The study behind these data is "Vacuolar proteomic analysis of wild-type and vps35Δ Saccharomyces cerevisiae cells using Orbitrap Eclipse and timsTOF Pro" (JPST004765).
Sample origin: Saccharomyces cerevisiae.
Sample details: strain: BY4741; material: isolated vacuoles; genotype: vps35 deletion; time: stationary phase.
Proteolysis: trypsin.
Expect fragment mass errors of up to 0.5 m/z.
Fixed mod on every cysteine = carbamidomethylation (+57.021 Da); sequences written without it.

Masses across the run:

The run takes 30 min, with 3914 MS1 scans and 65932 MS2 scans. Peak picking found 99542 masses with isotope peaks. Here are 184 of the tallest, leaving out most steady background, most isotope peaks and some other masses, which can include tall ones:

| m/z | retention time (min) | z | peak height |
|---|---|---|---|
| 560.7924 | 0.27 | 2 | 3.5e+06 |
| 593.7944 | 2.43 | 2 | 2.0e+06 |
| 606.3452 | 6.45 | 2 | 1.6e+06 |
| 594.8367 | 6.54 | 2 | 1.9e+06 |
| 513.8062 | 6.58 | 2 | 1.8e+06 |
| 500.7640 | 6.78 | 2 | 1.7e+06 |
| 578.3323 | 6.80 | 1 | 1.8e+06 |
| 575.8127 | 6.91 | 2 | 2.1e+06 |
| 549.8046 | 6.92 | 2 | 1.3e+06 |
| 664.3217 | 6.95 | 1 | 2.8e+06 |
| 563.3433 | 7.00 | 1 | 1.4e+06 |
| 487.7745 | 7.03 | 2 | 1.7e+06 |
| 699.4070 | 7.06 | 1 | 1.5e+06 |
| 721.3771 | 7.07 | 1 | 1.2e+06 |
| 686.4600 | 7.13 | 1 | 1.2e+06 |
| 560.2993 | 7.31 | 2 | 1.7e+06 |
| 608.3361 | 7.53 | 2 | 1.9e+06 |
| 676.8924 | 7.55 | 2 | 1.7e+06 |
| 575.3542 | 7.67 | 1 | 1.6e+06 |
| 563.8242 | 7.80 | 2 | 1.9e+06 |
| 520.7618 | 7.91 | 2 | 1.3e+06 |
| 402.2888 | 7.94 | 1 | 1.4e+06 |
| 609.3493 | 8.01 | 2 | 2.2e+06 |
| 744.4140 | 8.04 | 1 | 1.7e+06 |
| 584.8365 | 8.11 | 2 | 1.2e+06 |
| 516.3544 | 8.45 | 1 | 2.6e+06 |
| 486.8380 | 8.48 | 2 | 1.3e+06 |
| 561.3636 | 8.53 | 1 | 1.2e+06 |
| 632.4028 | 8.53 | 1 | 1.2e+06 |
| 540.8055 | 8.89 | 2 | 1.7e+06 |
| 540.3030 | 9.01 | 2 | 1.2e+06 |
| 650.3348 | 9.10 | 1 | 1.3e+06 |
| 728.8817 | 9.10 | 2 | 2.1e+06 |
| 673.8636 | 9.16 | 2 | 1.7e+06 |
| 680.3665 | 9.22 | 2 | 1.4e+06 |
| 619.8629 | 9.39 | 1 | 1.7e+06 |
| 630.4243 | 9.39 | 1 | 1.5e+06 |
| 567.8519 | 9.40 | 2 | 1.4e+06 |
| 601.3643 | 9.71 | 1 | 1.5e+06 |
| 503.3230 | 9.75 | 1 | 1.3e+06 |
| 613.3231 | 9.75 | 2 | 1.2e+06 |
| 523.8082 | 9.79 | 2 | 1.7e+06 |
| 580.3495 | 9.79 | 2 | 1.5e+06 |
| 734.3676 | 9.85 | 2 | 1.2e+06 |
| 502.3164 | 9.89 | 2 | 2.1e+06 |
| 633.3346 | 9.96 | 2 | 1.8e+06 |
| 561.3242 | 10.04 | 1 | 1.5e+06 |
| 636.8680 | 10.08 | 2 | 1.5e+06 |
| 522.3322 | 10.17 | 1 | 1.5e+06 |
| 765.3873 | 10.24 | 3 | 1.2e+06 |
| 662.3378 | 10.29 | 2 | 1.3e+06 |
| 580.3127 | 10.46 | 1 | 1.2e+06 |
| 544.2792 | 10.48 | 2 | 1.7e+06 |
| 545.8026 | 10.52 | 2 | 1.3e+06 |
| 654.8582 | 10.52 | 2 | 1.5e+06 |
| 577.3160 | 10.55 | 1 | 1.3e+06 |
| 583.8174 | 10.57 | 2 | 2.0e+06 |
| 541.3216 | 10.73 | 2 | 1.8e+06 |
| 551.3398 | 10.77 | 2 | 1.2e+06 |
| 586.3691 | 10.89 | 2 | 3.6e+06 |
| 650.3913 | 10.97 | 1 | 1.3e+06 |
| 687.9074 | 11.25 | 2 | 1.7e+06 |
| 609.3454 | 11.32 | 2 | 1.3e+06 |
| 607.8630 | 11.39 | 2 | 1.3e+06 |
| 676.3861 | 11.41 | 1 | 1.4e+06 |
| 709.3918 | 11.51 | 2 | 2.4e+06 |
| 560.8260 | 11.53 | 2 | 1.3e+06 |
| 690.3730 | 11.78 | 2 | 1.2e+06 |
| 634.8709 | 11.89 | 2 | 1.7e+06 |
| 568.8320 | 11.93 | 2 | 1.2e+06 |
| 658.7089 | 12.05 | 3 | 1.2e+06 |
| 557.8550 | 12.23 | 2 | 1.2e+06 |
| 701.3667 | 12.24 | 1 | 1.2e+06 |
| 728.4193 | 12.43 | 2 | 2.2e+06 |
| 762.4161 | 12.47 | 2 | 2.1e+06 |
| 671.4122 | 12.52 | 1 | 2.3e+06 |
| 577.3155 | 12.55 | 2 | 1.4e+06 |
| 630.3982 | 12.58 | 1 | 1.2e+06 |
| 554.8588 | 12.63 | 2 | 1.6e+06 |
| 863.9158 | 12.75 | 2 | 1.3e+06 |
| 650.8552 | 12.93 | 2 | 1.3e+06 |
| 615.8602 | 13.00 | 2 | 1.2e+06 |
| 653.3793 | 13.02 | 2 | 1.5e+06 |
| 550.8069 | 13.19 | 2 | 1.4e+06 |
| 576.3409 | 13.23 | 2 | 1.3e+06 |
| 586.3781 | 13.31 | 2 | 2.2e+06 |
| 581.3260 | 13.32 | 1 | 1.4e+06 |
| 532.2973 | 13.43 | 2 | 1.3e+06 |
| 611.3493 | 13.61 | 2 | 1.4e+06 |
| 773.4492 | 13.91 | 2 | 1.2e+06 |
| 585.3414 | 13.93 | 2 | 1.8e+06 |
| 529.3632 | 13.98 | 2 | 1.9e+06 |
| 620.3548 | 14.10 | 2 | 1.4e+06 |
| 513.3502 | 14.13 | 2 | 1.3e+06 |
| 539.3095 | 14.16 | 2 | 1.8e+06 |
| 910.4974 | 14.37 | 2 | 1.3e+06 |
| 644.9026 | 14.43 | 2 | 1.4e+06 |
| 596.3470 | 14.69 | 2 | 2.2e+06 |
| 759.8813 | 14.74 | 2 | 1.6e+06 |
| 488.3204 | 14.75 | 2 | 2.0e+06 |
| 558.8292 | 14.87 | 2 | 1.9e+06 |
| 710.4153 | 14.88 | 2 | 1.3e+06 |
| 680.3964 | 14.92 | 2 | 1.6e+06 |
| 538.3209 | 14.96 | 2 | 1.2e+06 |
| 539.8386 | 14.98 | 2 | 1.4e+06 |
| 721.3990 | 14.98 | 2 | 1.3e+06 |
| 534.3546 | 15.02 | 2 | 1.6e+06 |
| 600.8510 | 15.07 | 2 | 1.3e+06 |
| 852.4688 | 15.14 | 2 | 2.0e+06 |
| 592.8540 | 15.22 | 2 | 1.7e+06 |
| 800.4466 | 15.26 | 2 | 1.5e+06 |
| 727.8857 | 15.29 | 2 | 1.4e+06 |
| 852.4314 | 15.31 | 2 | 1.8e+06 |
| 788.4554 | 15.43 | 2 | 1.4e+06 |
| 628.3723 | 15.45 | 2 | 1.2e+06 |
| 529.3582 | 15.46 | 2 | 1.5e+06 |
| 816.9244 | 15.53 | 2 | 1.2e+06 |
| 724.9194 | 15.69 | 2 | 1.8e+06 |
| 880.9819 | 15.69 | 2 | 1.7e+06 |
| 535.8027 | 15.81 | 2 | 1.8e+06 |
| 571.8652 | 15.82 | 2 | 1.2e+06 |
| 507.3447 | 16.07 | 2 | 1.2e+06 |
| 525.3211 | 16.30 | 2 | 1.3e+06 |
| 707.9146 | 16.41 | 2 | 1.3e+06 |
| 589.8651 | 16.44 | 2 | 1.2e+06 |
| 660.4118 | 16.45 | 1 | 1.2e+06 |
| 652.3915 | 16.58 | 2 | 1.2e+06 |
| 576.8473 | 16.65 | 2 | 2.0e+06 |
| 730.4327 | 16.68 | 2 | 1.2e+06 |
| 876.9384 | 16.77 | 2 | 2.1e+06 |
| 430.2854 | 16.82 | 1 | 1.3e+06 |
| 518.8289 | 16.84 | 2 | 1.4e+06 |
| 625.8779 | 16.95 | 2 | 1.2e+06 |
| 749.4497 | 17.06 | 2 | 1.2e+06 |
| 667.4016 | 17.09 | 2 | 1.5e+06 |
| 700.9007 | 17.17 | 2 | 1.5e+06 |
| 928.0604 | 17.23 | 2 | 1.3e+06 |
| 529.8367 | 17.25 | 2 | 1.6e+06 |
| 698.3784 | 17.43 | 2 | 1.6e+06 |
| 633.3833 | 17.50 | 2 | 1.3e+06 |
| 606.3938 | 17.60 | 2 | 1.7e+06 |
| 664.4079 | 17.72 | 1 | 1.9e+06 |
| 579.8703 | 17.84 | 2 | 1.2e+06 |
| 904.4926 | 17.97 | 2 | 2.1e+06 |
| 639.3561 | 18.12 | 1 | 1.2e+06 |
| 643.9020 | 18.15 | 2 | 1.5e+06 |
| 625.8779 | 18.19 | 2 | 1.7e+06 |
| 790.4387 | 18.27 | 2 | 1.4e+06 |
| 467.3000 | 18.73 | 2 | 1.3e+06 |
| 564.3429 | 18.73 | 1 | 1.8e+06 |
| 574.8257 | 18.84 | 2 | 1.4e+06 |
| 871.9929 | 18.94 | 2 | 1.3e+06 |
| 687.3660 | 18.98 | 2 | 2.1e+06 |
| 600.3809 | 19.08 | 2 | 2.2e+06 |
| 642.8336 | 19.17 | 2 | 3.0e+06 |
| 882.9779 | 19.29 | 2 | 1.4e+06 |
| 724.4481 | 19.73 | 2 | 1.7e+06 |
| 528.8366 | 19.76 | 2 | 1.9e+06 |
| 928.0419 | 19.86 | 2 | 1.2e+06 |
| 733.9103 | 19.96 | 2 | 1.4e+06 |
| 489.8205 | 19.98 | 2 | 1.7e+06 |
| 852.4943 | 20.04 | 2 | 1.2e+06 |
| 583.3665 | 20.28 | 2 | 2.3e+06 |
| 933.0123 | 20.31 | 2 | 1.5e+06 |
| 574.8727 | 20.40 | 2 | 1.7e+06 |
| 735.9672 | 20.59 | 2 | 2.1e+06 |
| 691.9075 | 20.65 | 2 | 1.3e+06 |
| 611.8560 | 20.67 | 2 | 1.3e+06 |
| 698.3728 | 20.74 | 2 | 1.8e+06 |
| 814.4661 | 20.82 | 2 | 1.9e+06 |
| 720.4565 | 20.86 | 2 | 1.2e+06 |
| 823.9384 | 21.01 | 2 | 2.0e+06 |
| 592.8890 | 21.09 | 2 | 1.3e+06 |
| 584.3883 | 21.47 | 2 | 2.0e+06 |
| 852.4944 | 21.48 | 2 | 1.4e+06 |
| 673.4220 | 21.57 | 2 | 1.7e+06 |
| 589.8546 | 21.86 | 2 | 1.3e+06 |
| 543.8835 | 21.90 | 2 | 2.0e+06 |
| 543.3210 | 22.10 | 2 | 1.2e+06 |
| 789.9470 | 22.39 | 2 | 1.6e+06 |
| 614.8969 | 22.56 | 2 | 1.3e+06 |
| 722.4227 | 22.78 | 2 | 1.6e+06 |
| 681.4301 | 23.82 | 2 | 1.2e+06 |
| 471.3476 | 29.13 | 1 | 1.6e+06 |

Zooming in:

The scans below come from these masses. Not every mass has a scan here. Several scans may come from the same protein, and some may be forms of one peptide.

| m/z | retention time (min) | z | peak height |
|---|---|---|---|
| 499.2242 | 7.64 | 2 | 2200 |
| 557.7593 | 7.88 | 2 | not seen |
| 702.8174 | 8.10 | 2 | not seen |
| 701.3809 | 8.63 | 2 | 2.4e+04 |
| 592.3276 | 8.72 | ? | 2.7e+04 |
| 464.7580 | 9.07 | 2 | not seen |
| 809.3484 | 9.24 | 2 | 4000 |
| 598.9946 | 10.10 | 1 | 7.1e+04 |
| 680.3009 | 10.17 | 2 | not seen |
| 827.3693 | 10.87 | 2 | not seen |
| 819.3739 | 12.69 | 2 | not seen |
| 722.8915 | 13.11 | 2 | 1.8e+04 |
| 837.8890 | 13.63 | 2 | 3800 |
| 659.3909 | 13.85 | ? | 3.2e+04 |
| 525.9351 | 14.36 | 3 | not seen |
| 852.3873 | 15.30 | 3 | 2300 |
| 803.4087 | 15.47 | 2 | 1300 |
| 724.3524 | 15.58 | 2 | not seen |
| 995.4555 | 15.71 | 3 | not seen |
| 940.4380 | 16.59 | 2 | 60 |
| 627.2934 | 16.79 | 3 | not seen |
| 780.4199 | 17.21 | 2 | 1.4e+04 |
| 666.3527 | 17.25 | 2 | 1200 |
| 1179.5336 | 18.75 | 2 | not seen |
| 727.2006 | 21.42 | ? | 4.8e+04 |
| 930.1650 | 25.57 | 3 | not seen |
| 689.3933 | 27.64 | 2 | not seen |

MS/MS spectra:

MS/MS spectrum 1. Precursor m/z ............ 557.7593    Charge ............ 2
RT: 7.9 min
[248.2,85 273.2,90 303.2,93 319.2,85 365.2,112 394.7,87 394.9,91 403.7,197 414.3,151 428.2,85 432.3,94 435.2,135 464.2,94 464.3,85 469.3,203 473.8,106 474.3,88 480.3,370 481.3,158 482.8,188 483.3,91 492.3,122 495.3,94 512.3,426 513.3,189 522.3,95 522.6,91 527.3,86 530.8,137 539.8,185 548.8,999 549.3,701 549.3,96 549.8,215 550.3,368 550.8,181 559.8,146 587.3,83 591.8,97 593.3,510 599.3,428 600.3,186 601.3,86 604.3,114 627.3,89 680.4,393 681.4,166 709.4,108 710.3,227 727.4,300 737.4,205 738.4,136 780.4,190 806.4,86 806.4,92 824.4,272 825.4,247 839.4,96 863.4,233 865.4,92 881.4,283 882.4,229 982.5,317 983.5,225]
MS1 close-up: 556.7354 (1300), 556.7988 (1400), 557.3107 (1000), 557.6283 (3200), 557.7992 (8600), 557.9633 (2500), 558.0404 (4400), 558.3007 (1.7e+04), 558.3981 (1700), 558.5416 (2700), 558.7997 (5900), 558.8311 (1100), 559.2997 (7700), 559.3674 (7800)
Matched peaks: 248.2 b2-H2O, 273.2 y3-H2O, 365.2 b3, 435.2 y5, 480.3 b4, 481.3 b4 isotope, 522.3 y6, 548.8 precursor-H2O^2, 593.3 b5, 680.4 b6, 681.4 b6 isotope, 737.4 b7, 806.4 b8-H2O, 824.4 b8, 863.4 b9-H2O, 881.4 b9, 982.5 b10, 983.5 b10 isotope
Match: HQVDLSGSGTN [99%]
Protein: GTP-binding protein YPT32/YPT11 (YPT32, P51996)

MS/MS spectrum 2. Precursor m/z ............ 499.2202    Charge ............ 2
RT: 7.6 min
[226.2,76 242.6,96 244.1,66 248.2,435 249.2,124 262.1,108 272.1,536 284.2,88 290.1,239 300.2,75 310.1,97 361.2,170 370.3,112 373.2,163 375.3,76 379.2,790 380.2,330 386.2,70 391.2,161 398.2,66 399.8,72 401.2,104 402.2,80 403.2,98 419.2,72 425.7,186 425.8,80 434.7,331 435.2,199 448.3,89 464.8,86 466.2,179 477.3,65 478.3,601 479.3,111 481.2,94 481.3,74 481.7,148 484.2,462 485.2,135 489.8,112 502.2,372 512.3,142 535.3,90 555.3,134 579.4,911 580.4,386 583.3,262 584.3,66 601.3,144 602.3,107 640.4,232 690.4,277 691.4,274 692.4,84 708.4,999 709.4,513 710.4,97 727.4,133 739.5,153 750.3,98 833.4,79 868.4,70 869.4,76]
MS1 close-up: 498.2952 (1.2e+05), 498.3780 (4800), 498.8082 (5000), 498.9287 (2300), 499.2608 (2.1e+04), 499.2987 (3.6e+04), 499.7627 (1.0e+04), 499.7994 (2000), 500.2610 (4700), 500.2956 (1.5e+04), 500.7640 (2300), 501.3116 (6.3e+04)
Matched peaks: 248.2 y2, 262.1 a2, 272.1 b2-H2O, 290.1 b2, 361.2 y3-H2O, 379.2 y3, 391.2 a3, 401.2 b3-H2O, 419.2 b3, 434.7 y7^2, 478.3 y4, 479.3 y4 isotope, 502.2 b4-H2O, 579.4 y5, 580.4 y5 isotope, 601.3 b5-H2O, 690.4 y6-H2O, 708.4 y6, 709.4 y6 isotope, 750.3 b6, 833.4 b7-H2O, 868.4 y7
Match: ECETVMTK [99%]
Protein: Suppressor of yeast profilin deletion (SYP1, P25623)

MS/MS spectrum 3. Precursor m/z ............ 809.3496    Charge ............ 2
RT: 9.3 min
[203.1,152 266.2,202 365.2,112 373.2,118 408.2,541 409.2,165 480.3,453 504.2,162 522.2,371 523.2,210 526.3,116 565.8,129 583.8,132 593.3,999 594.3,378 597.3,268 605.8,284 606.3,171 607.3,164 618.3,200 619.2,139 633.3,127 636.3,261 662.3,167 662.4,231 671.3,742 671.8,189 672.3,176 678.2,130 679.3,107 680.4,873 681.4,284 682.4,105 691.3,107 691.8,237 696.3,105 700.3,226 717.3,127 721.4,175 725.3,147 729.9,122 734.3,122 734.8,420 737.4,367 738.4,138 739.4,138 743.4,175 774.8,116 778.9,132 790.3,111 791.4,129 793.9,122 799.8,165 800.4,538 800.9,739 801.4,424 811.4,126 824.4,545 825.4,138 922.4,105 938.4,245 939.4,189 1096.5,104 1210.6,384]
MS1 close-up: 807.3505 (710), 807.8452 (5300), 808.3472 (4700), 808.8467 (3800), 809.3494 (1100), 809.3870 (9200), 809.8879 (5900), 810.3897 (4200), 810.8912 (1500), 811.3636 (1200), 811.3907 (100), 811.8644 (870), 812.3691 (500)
Against scan 1, the neutral mass is about 503.18 Da heavier. Shared peaks include scan 1's b3, b4, b5, b6 and b8. Shifted by that mass: scan 1's y5 to 938.4 (y10 here).
Matched peaks: 203.1 y2-NH3, 266.2 b2, 365.2 b3, 408.2 y4, 409.2 y4 isotope, 480.3 b4, 504.2 y5-H2O, 522.2 y5, 593.3 b5, 594.3 b5 isotope, 618.3 y6-H2O, 636.3 y6, 662.4 b6-H2O, 671.3 b13^2, 680.4 b6, 681.4 b6 isotope, 737.4 b7 or y7, 800.4 precursor-H2O^2, 824.4 b8, 825.4 b8 isotope, 938.4 y10, 939.4 y10 isotope, 1096.5 b11, 1210.6 b12
Match: HQVDLSGSGTNNMGSN [99%]
Protein: GTP-binding protein YPT32/YPT11 (YPT32, P51996)

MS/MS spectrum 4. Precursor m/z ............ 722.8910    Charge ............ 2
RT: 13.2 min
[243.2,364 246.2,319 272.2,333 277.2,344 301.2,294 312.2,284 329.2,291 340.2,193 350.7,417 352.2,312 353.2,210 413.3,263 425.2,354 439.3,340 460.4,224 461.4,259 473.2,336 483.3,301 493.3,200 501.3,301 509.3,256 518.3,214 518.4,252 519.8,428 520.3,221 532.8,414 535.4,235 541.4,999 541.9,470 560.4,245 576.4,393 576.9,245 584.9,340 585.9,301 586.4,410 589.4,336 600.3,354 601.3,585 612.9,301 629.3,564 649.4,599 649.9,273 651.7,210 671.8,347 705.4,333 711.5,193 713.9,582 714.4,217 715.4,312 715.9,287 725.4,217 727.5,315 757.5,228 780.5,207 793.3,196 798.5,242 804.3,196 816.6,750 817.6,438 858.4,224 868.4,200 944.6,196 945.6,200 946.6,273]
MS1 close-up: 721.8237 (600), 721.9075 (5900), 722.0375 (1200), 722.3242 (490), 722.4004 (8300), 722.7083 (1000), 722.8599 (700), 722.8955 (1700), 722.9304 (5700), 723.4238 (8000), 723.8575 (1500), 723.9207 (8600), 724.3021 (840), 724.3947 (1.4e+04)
Matched peaks: 246.2 y2, 277.2 b2, 329.2 y3-H2O, 460.4 y4, 483.3 b4-H2O, 501.3 b4, 584.9 y11^2, 629.3 b5, 649.4 y12^2, 713.9 precursor-H2O^2, 798.5 y8-H2O, 816.6 y8, 817.6 y8 isotope, 868.4 b8-H2O, 944.6 y9
Match: FESHQASVVLTVK [99%]
Protein: Suppressor of yeast profilin deletion (SYP1, P25623)

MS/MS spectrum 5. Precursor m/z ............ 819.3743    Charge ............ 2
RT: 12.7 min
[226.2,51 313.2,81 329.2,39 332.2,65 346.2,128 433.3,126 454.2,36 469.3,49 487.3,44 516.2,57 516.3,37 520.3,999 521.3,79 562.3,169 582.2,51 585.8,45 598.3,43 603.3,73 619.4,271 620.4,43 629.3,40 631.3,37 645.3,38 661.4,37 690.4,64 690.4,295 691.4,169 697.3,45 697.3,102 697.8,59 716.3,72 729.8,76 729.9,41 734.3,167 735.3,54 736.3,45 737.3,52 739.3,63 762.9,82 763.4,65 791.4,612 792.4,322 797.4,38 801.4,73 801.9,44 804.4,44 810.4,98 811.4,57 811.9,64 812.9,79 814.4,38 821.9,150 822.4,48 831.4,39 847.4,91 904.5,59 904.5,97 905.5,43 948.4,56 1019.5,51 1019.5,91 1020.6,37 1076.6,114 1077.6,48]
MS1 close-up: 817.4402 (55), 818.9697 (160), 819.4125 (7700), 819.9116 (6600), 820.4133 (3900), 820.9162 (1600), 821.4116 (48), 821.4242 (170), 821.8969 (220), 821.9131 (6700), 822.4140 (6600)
Matched peaks: 329.2 y3-NH3, 332.2 b3, 346.2 y3, 433.3 y4, 520.3 y5, 521.3 y5 isotope, 562.3 b5, 619.4 y6 or b6, 690.4 y7, 691.4 y7 isotope, 697.3 y14^2, 716.3 b7-H2O, 734.3 b7, 735.3 b7 isotope, 762.9 y15^2, 791.4 y8, 792.4 y8 isotope, 810.4 precursor-H2O^2, 847.4 b8, 904.5 y9, 905.5 y9 isotope, 948.4 b9, 1019.5 y10, 1020.6 y10 isotope, 1076.6 y11, 1077.6 y11 isotope
Match: LMSDDGDITAVSSGNR [99%]
Protein: NADPH--cytochrome P450 reductase (NCP1, P16603)

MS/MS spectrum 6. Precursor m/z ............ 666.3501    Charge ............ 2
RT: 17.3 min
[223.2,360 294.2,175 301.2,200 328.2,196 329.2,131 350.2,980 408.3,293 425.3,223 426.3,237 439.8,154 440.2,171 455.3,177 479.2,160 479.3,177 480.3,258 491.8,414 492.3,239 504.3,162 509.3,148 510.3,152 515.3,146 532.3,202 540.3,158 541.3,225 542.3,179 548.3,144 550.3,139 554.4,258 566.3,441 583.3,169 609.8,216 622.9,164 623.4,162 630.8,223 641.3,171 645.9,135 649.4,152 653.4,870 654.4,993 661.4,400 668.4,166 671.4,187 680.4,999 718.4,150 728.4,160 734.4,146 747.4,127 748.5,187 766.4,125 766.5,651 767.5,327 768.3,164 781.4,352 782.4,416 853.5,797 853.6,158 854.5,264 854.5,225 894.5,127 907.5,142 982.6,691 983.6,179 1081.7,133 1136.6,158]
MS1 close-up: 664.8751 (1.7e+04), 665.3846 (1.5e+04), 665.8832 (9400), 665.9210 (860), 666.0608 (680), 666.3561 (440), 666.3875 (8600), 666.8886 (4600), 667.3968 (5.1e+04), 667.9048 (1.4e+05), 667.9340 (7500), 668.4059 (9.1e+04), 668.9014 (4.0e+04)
Matched peaks: 223.2 a2, 294.2 y2-H2O, 350.2 b3, 408.3 y3-NH3, 425.3 y3, 479.3 b4, 491.8 y8^2, 540.3 y4, 541.3 y9^2, 548.3 b5-H2O, 566.3 b5, 622.9 y10^2, 653.4 y5, 661.4 b6-H2O, 748.5 y6-H2O, 766.5 y6, 767.5 y6 isotope, 853.5 y7, 907.5 b8, 982.6 y8, 983.6 y8 isotope, 1081.7 y9
Match: SYVESLIDIHR [99%]
Protein: Dynamin-related protein DNM1 (DNM1, P54861)

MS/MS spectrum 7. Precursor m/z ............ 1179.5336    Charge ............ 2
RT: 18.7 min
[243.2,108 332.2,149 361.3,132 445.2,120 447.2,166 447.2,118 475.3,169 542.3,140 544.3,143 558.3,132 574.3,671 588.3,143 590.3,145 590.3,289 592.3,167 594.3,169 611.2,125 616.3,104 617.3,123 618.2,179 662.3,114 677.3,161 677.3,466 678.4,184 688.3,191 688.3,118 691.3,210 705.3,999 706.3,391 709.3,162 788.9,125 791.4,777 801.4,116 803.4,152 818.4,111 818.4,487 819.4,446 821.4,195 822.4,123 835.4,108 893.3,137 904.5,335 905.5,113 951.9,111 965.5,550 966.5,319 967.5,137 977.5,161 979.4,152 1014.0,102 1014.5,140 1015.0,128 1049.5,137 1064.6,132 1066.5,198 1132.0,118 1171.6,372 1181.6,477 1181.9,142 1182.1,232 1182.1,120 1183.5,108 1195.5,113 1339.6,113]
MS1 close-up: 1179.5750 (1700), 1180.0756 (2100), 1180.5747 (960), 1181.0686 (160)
Matched peaks: 332.2 b3, 361.3 y3, 475.3 y4, 574.3 b5, 590.3 y5, 677.3 y6, 678.4 y6 isotope, 688.3 b6-NH3, 705.3 b6, 706.3 b6 isotope, 791.4 y7, 801.4 b7-NH3, 818.4 b7, 904.5 y8, 905.5 y8 isotope, 965.5 b8, 966.5 b8 isotope, 1014.0 y18^2, 1049.5 b9-NH3, 1066.5 b9, 1195.5 b10
Match: AMENQMLFTETSALNSDNVDK [99%]
Protein: GTP-binding protein YPT32/YPT11 (YPT32, P51996)

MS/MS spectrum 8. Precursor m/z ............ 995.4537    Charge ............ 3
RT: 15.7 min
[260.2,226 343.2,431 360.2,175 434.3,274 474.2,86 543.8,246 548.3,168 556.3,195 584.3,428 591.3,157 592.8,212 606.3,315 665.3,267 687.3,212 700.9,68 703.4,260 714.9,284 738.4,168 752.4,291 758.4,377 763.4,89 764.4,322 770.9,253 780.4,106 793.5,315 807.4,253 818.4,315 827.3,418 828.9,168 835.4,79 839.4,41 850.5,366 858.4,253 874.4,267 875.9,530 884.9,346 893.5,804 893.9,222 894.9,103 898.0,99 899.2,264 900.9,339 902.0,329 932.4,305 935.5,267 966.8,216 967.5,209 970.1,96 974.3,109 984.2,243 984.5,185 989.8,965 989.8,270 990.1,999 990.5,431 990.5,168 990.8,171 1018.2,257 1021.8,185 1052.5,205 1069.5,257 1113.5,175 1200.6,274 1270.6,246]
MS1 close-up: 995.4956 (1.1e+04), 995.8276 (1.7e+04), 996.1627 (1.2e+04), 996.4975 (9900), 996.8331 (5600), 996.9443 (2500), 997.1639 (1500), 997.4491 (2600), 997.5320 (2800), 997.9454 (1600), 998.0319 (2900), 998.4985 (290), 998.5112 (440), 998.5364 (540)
Matched peaks: 260.2 y2, 343.2 b4, 434.3 y4, 548.3 y5, 592.8 b12^2, 714.9 b14^2, 763.4 y7, 818.4 b9, 828.9 b16^2, 835.4 y15-H2O^2, 850.5 y8, 893.5 b17^2, 900.9 y16^2, 989.8 precursor-H2O^3, 1052.5 y10, 1069.5 b11
Match: LASASSSLTHNDLMNNEFSDSTNNSSLK [90%]
Protein: Suppressor of yeast profilin deletion (SYP1, P25623)

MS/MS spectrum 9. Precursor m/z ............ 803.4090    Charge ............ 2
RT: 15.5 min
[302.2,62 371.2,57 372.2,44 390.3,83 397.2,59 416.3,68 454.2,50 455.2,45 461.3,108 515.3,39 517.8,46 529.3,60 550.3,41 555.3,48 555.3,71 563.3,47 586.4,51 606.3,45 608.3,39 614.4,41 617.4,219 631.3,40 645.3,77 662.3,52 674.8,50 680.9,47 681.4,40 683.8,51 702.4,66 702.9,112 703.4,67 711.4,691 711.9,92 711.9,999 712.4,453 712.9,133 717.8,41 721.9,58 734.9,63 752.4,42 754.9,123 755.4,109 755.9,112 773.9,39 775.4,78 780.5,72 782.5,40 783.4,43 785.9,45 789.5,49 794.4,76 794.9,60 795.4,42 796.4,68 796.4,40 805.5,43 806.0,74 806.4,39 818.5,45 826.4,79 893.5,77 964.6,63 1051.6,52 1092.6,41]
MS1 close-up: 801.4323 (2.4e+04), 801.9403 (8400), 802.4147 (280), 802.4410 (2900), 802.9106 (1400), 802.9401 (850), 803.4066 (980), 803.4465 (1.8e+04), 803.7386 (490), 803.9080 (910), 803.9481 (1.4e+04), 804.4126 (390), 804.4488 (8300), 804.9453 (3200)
Matched peaks: 390.3 y4, 397.2 b4, 454.2 b5, 461.3 y5, 555.3 b6, 614.4 a7, 617.4 y7, 711.4 y15^2, 754.9 y16^2, 780.5 y8, 826.4 b9, 893.5 y9, 964.6 y10, 1051.6 y11
Match: PSPDGTSALYGVAGSVK [99%]
Protein: Sphingosine-1-phosphate lyase (DPL1, Q05567)

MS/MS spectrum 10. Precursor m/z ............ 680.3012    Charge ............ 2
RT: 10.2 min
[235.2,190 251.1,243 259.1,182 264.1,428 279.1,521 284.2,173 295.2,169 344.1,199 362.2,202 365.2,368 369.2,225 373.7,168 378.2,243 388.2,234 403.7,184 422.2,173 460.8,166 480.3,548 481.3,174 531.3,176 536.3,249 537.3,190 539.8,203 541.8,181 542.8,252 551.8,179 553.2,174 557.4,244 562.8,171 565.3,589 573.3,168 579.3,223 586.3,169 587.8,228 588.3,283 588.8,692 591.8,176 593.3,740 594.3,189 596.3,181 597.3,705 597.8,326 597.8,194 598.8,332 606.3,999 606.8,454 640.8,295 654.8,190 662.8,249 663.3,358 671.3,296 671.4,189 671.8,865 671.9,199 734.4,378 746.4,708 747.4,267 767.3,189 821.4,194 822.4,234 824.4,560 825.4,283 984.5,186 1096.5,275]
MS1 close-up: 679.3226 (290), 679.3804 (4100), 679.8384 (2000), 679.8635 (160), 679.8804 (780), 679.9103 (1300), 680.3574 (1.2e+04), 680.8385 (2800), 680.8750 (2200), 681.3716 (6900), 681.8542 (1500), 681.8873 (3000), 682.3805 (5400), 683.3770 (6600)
Relative to scan 1, this peptide measures about 245.08 Da heavier. Recurring here: that scan's b3, b4, b5 and b8. Moved by the same mass: scan 1's y6 to 767.3 (y8 here).
Matched peaks: 264.1 y2, 365.2 b3, 378.2 y3, 480.3 b4, 481.3 b4 isotope, 536.3 y5, 565.3 a5, 593.3 b5, 594.3 b5 isotope, 671.3 precursor-H2O^2, 767.3 y8, 824.4 b8, 825.4 b8 isotope, 1096.5 b11
Match: HQVDLSGSGTNNM [99%]
Protein: GTP-binding protein YPT32/YPT11 (YPT32, P51996)

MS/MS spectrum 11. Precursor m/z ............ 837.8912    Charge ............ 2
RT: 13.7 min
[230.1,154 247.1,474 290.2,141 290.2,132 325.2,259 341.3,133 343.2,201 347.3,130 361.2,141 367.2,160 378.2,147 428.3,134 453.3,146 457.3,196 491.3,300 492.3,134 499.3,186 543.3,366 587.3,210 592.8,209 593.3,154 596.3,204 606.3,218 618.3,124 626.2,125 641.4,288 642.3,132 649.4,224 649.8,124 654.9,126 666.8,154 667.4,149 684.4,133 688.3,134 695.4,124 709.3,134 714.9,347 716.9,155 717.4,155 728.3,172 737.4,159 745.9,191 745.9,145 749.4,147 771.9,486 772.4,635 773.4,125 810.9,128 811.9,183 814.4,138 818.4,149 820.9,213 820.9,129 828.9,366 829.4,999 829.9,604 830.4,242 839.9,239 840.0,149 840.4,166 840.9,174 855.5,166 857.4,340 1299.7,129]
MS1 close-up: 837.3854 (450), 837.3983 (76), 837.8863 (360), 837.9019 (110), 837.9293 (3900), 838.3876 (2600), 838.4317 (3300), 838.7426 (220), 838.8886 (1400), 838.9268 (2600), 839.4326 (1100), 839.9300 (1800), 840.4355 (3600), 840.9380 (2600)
Compared with scan 8, the neutral mass is about 1309.57 Da lighter. Shared peaks include that scan's b4, b9 and b14^2.
Matched peaks: 230.1 y2-NH3, 247.1 y2, 325.2 b4-H2O, 343.2 b4, 361.2 y3-NH3, 378.2 y3, 491.3 y4, 492.3 y4 isotope, 499.3 b6-H2O, 606.3 y5, 666.8 y12^2, 714.9 b14^2, 717.4 b8, 745.9 y14^2, 771.9 b15^2, 818.4 b9, 828.9 precursor-H2O^2, 840.4 y7-NH3, 857.4 y7
Match: LASASSSLTHNDLMNN [99%]
Protein: Suppressor of yeast profilin deletion (SYP1, P25623)

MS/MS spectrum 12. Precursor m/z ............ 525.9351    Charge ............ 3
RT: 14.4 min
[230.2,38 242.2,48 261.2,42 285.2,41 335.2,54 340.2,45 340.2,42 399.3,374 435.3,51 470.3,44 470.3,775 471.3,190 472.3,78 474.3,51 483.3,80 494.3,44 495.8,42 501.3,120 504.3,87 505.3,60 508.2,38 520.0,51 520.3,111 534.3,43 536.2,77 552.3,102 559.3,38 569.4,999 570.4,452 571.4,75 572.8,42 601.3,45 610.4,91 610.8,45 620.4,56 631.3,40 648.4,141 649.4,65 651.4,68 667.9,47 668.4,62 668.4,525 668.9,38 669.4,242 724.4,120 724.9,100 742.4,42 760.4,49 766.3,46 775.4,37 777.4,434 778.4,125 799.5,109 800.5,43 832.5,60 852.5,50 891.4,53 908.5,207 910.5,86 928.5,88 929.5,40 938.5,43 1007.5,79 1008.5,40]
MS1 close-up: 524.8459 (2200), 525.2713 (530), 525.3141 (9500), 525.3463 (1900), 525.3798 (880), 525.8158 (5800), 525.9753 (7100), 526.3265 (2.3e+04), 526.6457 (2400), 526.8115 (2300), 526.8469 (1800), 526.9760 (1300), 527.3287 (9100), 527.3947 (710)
Matched peaks: 242.2 b2, 285.2 y5^2, 340.2 b3-NH3, 399.3 y3, 470.3 y4, 471.3 y4 isotope, 483.3 b5-H2O or y13^3, 501.3 b5, 504.3 b9^2, 520.3 precursor-H2O^3, 552.3 y5-NH3, 569.4 y5, 570.4 y5 isotope, 610.4 y11^2, 620.4 a6, 631.3 b6-NH3, 648.4 b6, 649.4 b6 isotope, 651.4 y6-NH3, 667.9 y12^2, 668.4 y6, 724.4 y13^2, 760.4 b7-NH3, 777.4 b7, 778.4 b7 isotope, 799.5 y7, 800.5 y7 isotope, 891.4 b8-NH3, 908.5 b8, 910.5 y8-H2O, 928.5 y8, 929.5 y8 isotope, 1007.5 b9, 1008.5 b9 isotope
Match: KLDGSFEMVVAHSR [99%]
Protein: NADPH--cytochrome P450 reductase (NCP1, P16603)

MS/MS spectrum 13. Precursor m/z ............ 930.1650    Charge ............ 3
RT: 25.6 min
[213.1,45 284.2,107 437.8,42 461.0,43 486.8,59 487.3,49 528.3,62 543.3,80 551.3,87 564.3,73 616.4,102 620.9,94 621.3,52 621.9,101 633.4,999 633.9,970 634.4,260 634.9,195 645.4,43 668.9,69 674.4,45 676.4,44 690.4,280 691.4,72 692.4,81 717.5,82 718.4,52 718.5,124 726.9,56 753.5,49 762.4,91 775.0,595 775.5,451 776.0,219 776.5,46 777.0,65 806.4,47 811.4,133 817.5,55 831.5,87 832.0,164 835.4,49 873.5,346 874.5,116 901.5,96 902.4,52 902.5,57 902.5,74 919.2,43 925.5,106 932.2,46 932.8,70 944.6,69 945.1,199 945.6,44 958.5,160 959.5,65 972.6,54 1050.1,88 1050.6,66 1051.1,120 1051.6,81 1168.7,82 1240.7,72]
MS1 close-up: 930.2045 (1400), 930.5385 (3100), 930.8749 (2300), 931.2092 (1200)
Matched peaks: 486.8 y9^2, 543.3 b5, 616.4 y5, 620.9 b11^2, 633.4 y12^2, 668.9 y13^2, 690.4 b6, 691.4 b6 isotope, 717.5 y6, 753.5 b14-H2O^2, 762.4 b14^2, 775.0 y15^2, 831.5 y16^2, 873.5 y8, 874.5 y8 isotope, 901.5 b8, 902.4 b8 isotope, 944.6 y18^2, 958.5 b18^2, 972.6 y9, 1050.1 y20^2, 1168.7 y11, 1240.7 b11
Match: SIVENFPNPELPDAPPVVGVTTNLLR [99%]
Protein: NADPH--cytochrome P450 reductase (NCP1, P16603)

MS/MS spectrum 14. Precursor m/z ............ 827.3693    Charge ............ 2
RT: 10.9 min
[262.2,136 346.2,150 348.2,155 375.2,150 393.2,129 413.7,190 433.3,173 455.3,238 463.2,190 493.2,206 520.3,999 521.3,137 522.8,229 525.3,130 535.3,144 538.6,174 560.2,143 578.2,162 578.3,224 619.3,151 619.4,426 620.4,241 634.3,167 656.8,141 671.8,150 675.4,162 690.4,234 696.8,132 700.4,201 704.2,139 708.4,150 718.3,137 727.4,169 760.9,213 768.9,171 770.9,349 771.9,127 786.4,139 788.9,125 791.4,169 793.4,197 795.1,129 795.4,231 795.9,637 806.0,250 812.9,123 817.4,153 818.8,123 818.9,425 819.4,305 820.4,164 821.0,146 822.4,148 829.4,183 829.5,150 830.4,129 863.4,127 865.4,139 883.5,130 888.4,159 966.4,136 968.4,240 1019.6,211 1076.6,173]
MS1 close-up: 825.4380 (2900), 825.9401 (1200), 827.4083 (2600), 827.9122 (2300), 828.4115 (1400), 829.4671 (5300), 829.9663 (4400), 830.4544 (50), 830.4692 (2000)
Compared with scan 5, this peptide measures about 15.99 Da heavier. Shared peaks include that scan's y3, y4, y5, y7, y8, y10 and y11. Moved by the same mass, divided by the ion's charge: scan 5's b3 to 348.2, b5 to 578.3, b8 to 863.4, y15^2 to 770.9.
Matched peaks: 346.2 y3, 348.2 b3, 433.3 y4, 463.2 b4, 520.3 y5, 521.3 y5 isotope, 560.2 b5-H2O, 578.3 b5, 619.4 y6, 690.4 y7, 770.9 y15^2, 791.4 y8, 863.4 b8, 1019.6 y10, 1076.6 y11
Match: LM[Oxidation]SDDGDITAVSSGNR [99%]
Protein: NADPH--cytochrome P450 reductase (NCP1, P16603)

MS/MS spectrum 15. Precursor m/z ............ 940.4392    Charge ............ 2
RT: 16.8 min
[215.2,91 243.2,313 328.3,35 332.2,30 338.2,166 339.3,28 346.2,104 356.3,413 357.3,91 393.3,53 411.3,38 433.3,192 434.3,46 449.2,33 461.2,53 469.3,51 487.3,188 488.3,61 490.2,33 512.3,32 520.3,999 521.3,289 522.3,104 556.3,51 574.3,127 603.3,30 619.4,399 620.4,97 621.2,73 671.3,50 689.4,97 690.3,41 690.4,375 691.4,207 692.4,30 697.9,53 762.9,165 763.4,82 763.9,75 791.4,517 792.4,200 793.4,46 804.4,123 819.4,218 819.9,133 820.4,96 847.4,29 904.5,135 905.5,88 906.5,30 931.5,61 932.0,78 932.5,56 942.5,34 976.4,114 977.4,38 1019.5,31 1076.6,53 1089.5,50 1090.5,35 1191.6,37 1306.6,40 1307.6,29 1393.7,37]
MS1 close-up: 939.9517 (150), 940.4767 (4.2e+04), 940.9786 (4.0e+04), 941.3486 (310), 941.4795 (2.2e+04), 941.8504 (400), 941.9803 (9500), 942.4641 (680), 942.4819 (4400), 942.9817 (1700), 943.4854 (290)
Against scan 5, the neutral mass is about 242.13 Da heavier. Shared peaks include scan 5's y4, y5, y7, y8, y9, y10, y11 and y15^2. Moved by the same mass: scan 5's b3 to 574.3 (b5 here), b5 to 804.4 (b7 here), b7 to 976.4 (b9 here), b8 to 1089.5 (b10 here).
Matched peaks: 215.2 a2, 243.2 b2, 338.2 b3-H2O, 346.2 y3, 356.3 b3, 357.3 b3 isotope, 433.3 y4, 434.3 y4 isotope, 469.3 b4-H2O, 487.3 b4, 488.3 b4 isotope, 520.3 y5, 521.3 y5 isotope, 556.3 b5-H2O, 574.3 b5, 619.4 y6, 620.4 y6 isotope, 671.3 b6-H2O, 689.4 b6, 690.4 y7, 691.4 y7 isotope, 762.9 y15^2, 791.4 y8, 792.4 y8 isotope, 804.4 b7, 819.4 y16^2, 904.5 y9, 905.5 y9 isotope, 931.5 precursor-H2O^2, 976.4 b9, 977.4 b9 isotope, 1019.5 y10, 1076.6 y11, 1089.5 b10, 1090.5 b10 isotope, 1191.6 y12, 1306.6 y13, 1307.6 y13 isotope, 1393.7 y14
Match: ELLMSDDGDITAVSSGNR [99%]
Protein: NADPH--cytochrome P450 reductase (NCP1, P16603)

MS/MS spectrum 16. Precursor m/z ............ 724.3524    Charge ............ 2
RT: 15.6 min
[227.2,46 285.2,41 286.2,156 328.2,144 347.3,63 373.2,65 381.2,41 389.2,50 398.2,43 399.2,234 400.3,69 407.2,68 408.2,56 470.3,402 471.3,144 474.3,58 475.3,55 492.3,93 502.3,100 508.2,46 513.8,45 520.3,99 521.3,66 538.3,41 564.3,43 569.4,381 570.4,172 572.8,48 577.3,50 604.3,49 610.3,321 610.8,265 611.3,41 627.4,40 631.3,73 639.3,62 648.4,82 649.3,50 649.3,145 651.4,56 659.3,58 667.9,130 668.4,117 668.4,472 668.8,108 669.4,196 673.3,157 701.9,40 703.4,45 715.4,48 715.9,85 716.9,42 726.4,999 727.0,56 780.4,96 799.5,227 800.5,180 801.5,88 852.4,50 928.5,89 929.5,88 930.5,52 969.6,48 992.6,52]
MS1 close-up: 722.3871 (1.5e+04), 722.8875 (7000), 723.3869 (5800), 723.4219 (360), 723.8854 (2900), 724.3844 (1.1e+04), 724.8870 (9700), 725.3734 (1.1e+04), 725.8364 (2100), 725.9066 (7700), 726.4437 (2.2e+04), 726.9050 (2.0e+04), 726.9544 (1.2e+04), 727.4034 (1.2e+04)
Against scan 12, this peptide measures about 128.09 Da lighter. Recurring here: that scan's y3, y4, y5, y6, y7, y8, y11^2 and y12^2. Moved by the same mass: scan 12's b5 to 373.2 (b4 here), b6 to 520.3 (b5 here), b7 to 649.3 (b6 here), b8 to 780.4 (b7 here).
Matched peaks: 286.2 b3, 373.2 b4, 381.2 y3-H2O, 399.2 y3, 470.3 y4, 471.3 y4 isotope, 492.3 a5, 502.3 b5-H2O, 520.3 b5, 538.3 y9^2, 569.4 y5, 570.4 y5 isotope, 610.3 y11^2, 631.3 b6-H2O, 649.3 b6, 651.4 y6-NH3, 667.9 y12^2, 668.4 y6, 715.4 precursor-H2O^2, 780.4 b7, 799.5 y7, 928.5 y8
Match: LDGSFEMVVAHSR [99%]
Protein: NADPH--cytochrome P450 reductase (NCP1, P16603)

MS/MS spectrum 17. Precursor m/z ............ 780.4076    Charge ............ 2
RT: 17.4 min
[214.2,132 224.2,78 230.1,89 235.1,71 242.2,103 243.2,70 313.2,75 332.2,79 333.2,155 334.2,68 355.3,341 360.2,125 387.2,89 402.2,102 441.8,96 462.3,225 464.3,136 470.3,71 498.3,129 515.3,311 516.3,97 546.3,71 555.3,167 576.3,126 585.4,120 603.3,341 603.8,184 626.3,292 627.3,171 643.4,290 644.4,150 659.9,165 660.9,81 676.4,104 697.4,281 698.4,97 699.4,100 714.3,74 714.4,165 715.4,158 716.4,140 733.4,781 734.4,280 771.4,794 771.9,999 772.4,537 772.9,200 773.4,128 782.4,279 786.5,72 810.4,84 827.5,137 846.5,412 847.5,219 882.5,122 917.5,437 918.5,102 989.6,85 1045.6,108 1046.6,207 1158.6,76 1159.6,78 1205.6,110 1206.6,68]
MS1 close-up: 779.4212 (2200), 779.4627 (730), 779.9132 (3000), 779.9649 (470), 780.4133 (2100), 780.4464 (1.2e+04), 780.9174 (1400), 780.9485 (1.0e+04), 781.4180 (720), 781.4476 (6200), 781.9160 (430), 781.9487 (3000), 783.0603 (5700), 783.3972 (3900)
Matched peaks: 214.2 a2, 224.2 b2-H2O, 242.2 b2, 333.2 y3, 355.3 b3, 462.3 y4, 498.3 b4-NH3, 515.3 b4, 516.3 b4 isotope, 555.3 b5-NH3, 603.3 y12^2, 626.3 b6-NH3, 643.4 b6, 644.4 b6 isotope, 659.9 y13^2, 676.4 y6, 697.4 b7-NH3, 698.4 b7-NH3 isotope, 714.4 b7, 733.4 y7, 734.4 y7 isotope, 771.4 precursor-H2O^2, 810.4 b8-NH3, 827.5 b8, 846.5 y8, 847.5 y8 isotope, 917.5 y9, 918.5 y9 isotope, 1045.6 y11, 1205.6 y12, 1206.6 y12 isotope
Match: QLLCGAAIGTIEADK [99%]
Protein: Inosine-5'-monophosphate dehydrogenase 4 (IMD4, P50094)

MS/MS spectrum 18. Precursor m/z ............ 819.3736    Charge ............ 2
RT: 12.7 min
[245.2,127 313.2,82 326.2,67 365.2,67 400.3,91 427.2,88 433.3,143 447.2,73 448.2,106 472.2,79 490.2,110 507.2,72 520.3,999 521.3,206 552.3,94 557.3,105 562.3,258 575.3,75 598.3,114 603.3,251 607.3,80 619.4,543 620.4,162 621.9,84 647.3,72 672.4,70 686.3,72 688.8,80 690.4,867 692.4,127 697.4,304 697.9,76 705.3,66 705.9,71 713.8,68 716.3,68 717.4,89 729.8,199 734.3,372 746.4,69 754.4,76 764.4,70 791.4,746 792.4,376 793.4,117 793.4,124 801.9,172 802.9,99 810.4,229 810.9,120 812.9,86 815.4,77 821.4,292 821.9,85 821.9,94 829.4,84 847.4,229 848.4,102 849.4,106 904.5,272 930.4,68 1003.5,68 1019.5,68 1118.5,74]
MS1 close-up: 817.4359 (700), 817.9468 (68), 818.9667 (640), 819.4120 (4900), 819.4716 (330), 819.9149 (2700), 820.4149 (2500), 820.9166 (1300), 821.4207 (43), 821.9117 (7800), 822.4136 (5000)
Same precursor as scan 5 and at about the same time. The peaks in common include that scan's b7, b8, y4, y5, y7, y8, y9 and y14^2.
Matched peaks: 245.2 b2, 433.3 y4, 447.2 b4, 520.3 y5, 521.3 y5 isotope, 562.3 b5, 619.4 y6, 620.4 y6 isotope, 672.4 y7-H2O, 690.4 y7, 697.4 y14^2, 716.3 b7-H2O, 734.3 b7, 791.4 y8, 792.4 y8 isotope, 810.4 precursor-H2O^2, 829.4 b8-H2O, 847.4 b8, 848.4 b8 isotope, 904.5 y9, 930.4 b9-H2O, 1118.5 b11
Match: LMSDDGDITAVSSGNR [99%]
Protein: NADPH--cytochrome P450 reductase (NCP1, P16603)

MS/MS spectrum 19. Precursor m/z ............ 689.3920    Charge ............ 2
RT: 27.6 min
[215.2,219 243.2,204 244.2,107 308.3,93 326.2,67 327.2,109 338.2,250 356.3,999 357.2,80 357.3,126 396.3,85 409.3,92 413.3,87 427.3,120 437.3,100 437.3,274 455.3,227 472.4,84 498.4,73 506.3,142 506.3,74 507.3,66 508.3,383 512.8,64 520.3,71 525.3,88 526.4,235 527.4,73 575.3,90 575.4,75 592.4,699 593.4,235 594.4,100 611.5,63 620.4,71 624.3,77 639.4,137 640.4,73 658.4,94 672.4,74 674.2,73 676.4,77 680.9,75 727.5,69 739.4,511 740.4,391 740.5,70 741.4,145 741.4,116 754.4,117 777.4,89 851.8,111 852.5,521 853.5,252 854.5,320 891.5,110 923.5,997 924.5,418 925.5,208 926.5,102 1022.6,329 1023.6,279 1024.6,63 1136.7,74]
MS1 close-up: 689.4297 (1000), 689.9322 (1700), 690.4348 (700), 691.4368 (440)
Matched peaks: 215.2 a2, 243.2 b2, 338.2 b3-H2O, 356.3 b3, 357.2 b3 isotope, 427.3 a4, 437.3 b4-H2O, 455.3 b4, 498.4 a5, 508.3 b5-H2O, 526.4 b5, 527.4 b5 isotope, 575.3 y5-NH3, 592.4 y5, 593.4 y5 isotope, 611.5 a6, 639.4 b6, 640.4 b6 isotope, 739.4 y6, 852.5 y7, 853.5 y7 isotope, 923.5 y8, 924.5 y8 isotope, 1022.6 y9
Match: ELIVAIFQMVSK [99%]
Protein: GTP-binding protein YPT32/YPT11 (YPT32, P51996)

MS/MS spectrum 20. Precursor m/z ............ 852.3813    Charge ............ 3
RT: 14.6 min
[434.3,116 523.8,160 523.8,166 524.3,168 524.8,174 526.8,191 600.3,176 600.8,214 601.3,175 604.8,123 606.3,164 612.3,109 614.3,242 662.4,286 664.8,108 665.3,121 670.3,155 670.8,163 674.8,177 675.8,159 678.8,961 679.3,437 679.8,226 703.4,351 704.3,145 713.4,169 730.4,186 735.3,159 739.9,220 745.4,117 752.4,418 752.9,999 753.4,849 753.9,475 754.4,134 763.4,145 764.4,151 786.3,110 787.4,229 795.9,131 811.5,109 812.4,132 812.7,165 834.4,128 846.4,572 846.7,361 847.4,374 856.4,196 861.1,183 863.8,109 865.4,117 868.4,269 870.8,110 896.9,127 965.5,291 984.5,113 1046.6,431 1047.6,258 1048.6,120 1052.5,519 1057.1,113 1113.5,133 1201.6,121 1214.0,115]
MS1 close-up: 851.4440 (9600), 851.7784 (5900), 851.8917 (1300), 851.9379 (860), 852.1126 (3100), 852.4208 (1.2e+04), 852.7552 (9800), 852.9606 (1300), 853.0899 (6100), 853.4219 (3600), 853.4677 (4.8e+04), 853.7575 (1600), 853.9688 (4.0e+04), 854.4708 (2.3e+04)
Against scan 8, this peptide measures about 429.22 Da lighter. Recurring here: scan 8's y4, y7 and y10. Shifted by that mass, divided by the ion's charge: that scan's b16^2 to 614.3 (b11^2 here), b17^2 to 678.8 (b12^2 here).
Matched peaks: 434.3 y4, 600.3 y11^2, 614.3 b11^2, 662.4 y6, 664.8 y12^2, 678.8 b12^2, 745.4 y7-H2O, 752.4 b13^2, 763.4 y7, 795.9 b14^2, 846.4 precursor-H2O^3, 868.4 b8, 896.9 b16^2, 965.5 y9, 1052.5 y10, 1113.5 b10
Match: SSLTHNDLMNNEFSDSTNNSSLK [90%]
Protein: Suppressor of yeast profilin deletion (SYP1, P25623)

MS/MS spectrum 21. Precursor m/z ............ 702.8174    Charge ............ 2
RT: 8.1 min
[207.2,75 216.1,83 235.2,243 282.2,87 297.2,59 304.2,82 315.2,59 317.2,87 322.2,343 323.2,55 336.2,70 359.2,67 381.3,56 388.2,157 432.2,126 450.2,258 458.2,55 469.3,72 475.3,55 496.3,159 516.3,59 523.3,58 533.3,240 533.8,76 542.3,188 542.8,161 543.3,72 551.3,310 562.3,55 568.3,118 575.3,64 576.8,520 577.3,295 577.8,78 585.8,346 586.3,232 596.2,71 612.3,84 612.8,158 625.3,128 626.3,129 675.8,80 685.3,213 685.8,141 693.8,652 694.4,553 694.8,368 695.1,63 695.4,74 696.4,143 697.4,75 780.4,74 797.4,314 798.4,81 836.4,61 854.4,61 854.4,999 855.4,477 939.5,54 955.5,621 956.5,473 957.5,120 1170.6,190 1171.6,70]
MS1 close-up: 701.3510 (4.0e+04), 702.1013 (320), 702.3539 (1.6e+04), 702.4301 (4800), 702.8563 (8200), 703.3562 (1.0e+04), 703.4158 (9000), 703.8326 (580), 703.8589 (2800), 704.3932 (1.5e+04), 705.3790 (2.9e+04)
Matched peaks: 207.2 a2, 235.2 b2, 304.2 b3-H2O, 322.2 b3, 381.3 y3, 432.2 b4-H2O, 450.2 b4, 469.3 y9-H2O^2, 496.3 y4, 523.3 a5, 533.3 b5-H2O, 542.3 y10^2, 551.3 b5, 585.8 y11^2, 612.3 y12-H2O^2, 625.3 y5, 693.8 precursor-H2O^2, 696.4 y6, 697.4 y6 isotope, 797.4 y7, 798.4 y7 isotope, 836.4 y8-H2O, 854.4 y8, 855.4 y8 isotope, 955.5 y9, 956.5 y9 isotope, 1170.6 y11, 1171.6 y11 isotope
Match: YASQTGTAEDYAK [99%]
Protein: NADPH--cytochrome P450 reductase (NCP1, P16603)

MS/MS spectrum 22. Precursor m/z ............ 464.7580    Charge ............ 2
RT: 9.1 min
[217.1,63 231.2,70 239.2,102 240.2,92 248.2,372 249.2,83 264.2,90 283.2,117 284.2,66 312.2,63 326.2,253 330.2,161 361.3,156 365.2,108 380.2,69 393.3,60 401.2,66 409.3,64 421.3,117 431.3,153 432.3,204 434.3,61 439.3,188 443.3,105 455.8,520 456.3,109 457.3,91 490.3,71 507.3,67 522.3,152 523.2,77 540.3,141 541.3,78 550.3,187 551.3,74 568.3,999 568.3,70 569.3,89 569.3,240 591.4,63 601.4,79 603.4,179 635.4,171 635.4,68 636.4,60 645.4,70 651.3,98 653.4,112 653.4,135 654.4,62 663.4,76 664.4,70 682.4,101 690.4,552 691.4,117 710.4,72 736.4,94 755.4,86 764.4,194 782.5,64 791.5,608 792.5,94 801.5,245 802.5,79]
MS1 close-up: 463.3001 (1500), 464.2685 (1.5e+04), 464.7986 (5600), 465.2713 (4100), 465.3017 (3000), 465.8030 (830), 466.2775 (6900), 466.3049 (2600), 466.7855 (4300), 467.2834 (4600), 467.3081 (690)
Matched peaks: none made
Match: no peptide assigned

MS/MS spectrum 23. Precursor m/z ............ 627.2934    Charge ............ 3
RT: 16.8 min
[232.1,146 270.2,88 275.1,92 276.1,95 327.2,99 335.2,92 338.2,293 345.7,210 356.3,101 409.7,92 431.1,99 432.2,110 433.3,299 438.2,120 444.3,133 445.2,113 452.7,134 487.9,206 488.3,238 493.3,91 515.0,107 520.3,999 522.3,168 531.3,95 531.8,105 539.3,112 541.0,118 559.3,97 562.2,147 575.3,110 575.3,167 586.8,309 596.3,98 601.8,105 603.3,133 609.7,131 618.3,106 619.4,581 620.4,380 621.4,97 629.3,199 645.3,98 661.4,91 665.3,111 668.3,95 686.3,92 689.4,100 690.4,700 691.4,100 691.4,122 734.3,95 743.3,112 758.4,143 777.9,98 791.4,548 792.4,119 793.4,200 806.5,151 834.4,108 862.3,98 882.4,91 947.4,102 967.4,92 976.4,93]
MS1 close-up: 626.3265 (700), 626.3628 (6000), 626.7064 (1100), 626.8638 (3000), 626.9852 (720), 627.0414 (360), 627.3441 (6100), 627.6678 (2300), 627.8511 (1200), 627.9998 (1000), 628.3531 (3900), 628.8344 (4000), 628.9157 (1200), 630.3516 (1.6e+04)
The same neutral mass as scan 15, at another charge and at about the same time. The peaks in common include that scan's b3, b6, b9, y4, y5, y6, y7 and y8.
Matched peaks: 338.2 b3-H2O, 356.3 b3, 433.3 y4, 452.7 y9^2, 520.3 y5, 586.8 b11-H2O^2, 619.4 y6, 689.4 b6, 690.4 y7, 691.4 y7 isotope, 791.4 y8, 792.4 y8 isotope, 976.4 b9
Match: ELLMSDDGDITAVSSGNR [99%]
Protein: NADPH--cytochrome P450 reductase (NCP1, P16603)

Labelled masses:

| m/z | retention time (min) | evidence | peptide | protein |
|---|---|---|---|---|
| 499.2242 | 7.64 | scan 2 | ECETVMTK | SYP1 |
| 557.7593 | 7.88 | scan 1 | HQVDLSGSGTN | YPT32 |
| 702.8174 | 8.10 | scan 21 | YASQTGTAEDYAK | NCP1 |
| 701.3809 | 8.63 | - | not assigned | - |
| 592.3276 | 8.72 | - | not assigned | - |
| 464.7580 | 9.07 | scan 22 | not assigned | - |
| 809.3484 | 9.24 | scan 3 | HQVDLSGSGTNNMGSN | YPT32 |
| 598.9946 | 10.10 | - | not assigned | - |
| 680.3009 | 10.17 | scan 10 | HQVDLSGSGTNNM | YPT32 |
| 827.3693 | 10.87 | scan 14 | LM[Oxidation]SDDGDITAVSSGNR | NCP1 |
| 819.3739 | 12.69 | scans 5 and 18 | LMSDDGDITAVSSGNR | NCP1 |
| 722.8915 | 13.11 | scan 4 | FESHQASVVLTVK | SYP1 |
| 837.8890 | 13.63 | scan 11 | LASASSSLTHNDLMNN | SYP1 |
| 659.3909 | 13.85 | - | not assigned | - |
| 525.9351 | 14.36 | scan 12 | KLDGSFEMVVAHSR | NCP1 |
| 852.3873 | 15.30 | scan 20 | SSLTHNDLMNNEFSDSTNNSSLK | SYP1 |
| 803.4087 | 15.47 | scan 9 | PSPDGTSALYGVAGSVK | DPL1 |
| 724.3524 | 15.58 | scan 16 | LDGSFEMVVAHSR | NCP1 |
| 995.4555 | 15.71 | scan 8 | LASASSSLTHNDLMNNEFSDSTNNSSLK | SYP1 |
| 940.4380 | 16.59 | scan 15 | ELLMSDDGDITAVSSGNR | NCP1 |
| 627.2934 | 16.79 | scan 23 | ELLMSDDGDITAVSSGNR | NCP1 |
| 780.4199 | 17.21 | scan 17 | QLLCGAAIGTIEADK | IMD4 |
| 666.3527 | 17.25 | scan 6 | SYVESLIDIHR | DNM1 |
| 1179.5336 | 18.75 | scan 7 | AMENQMLFTETSALNSDNVDK | YPT32 |
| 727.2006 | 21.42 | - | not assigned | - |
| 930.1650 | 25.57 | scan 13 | SIVENFPNPELPDAPPVVGVTTNLLR | NCP1 |
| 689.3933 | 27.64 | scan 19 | ELIVAIFQMVSK | YPT32 |

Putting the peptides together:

- Scans 1, 3, 7, 10 and 19: 5 peptides of GTP-binding protein YPT32/YPT11 (YPT32, P51996). These scans cover residues 145-165 and 169-196 of its 222 residues.
- Scans 2, 4, 8, 11 and 20: 5 peptides of Suppressor of yeast profilin deletion (SYP1, P25623). These scans cover residues 220-227, 306-333 and 718-730 of its 870 residues.
- Scans 5, 12, 13, 14, 15, 16, 18, 21 and 23: 6 peptides of NADPH--cytochrome P450 reductase (NCP1, P16603). These scans cover residues 31-48, 65-77, 458-483 and 598-611 of its 691 residues.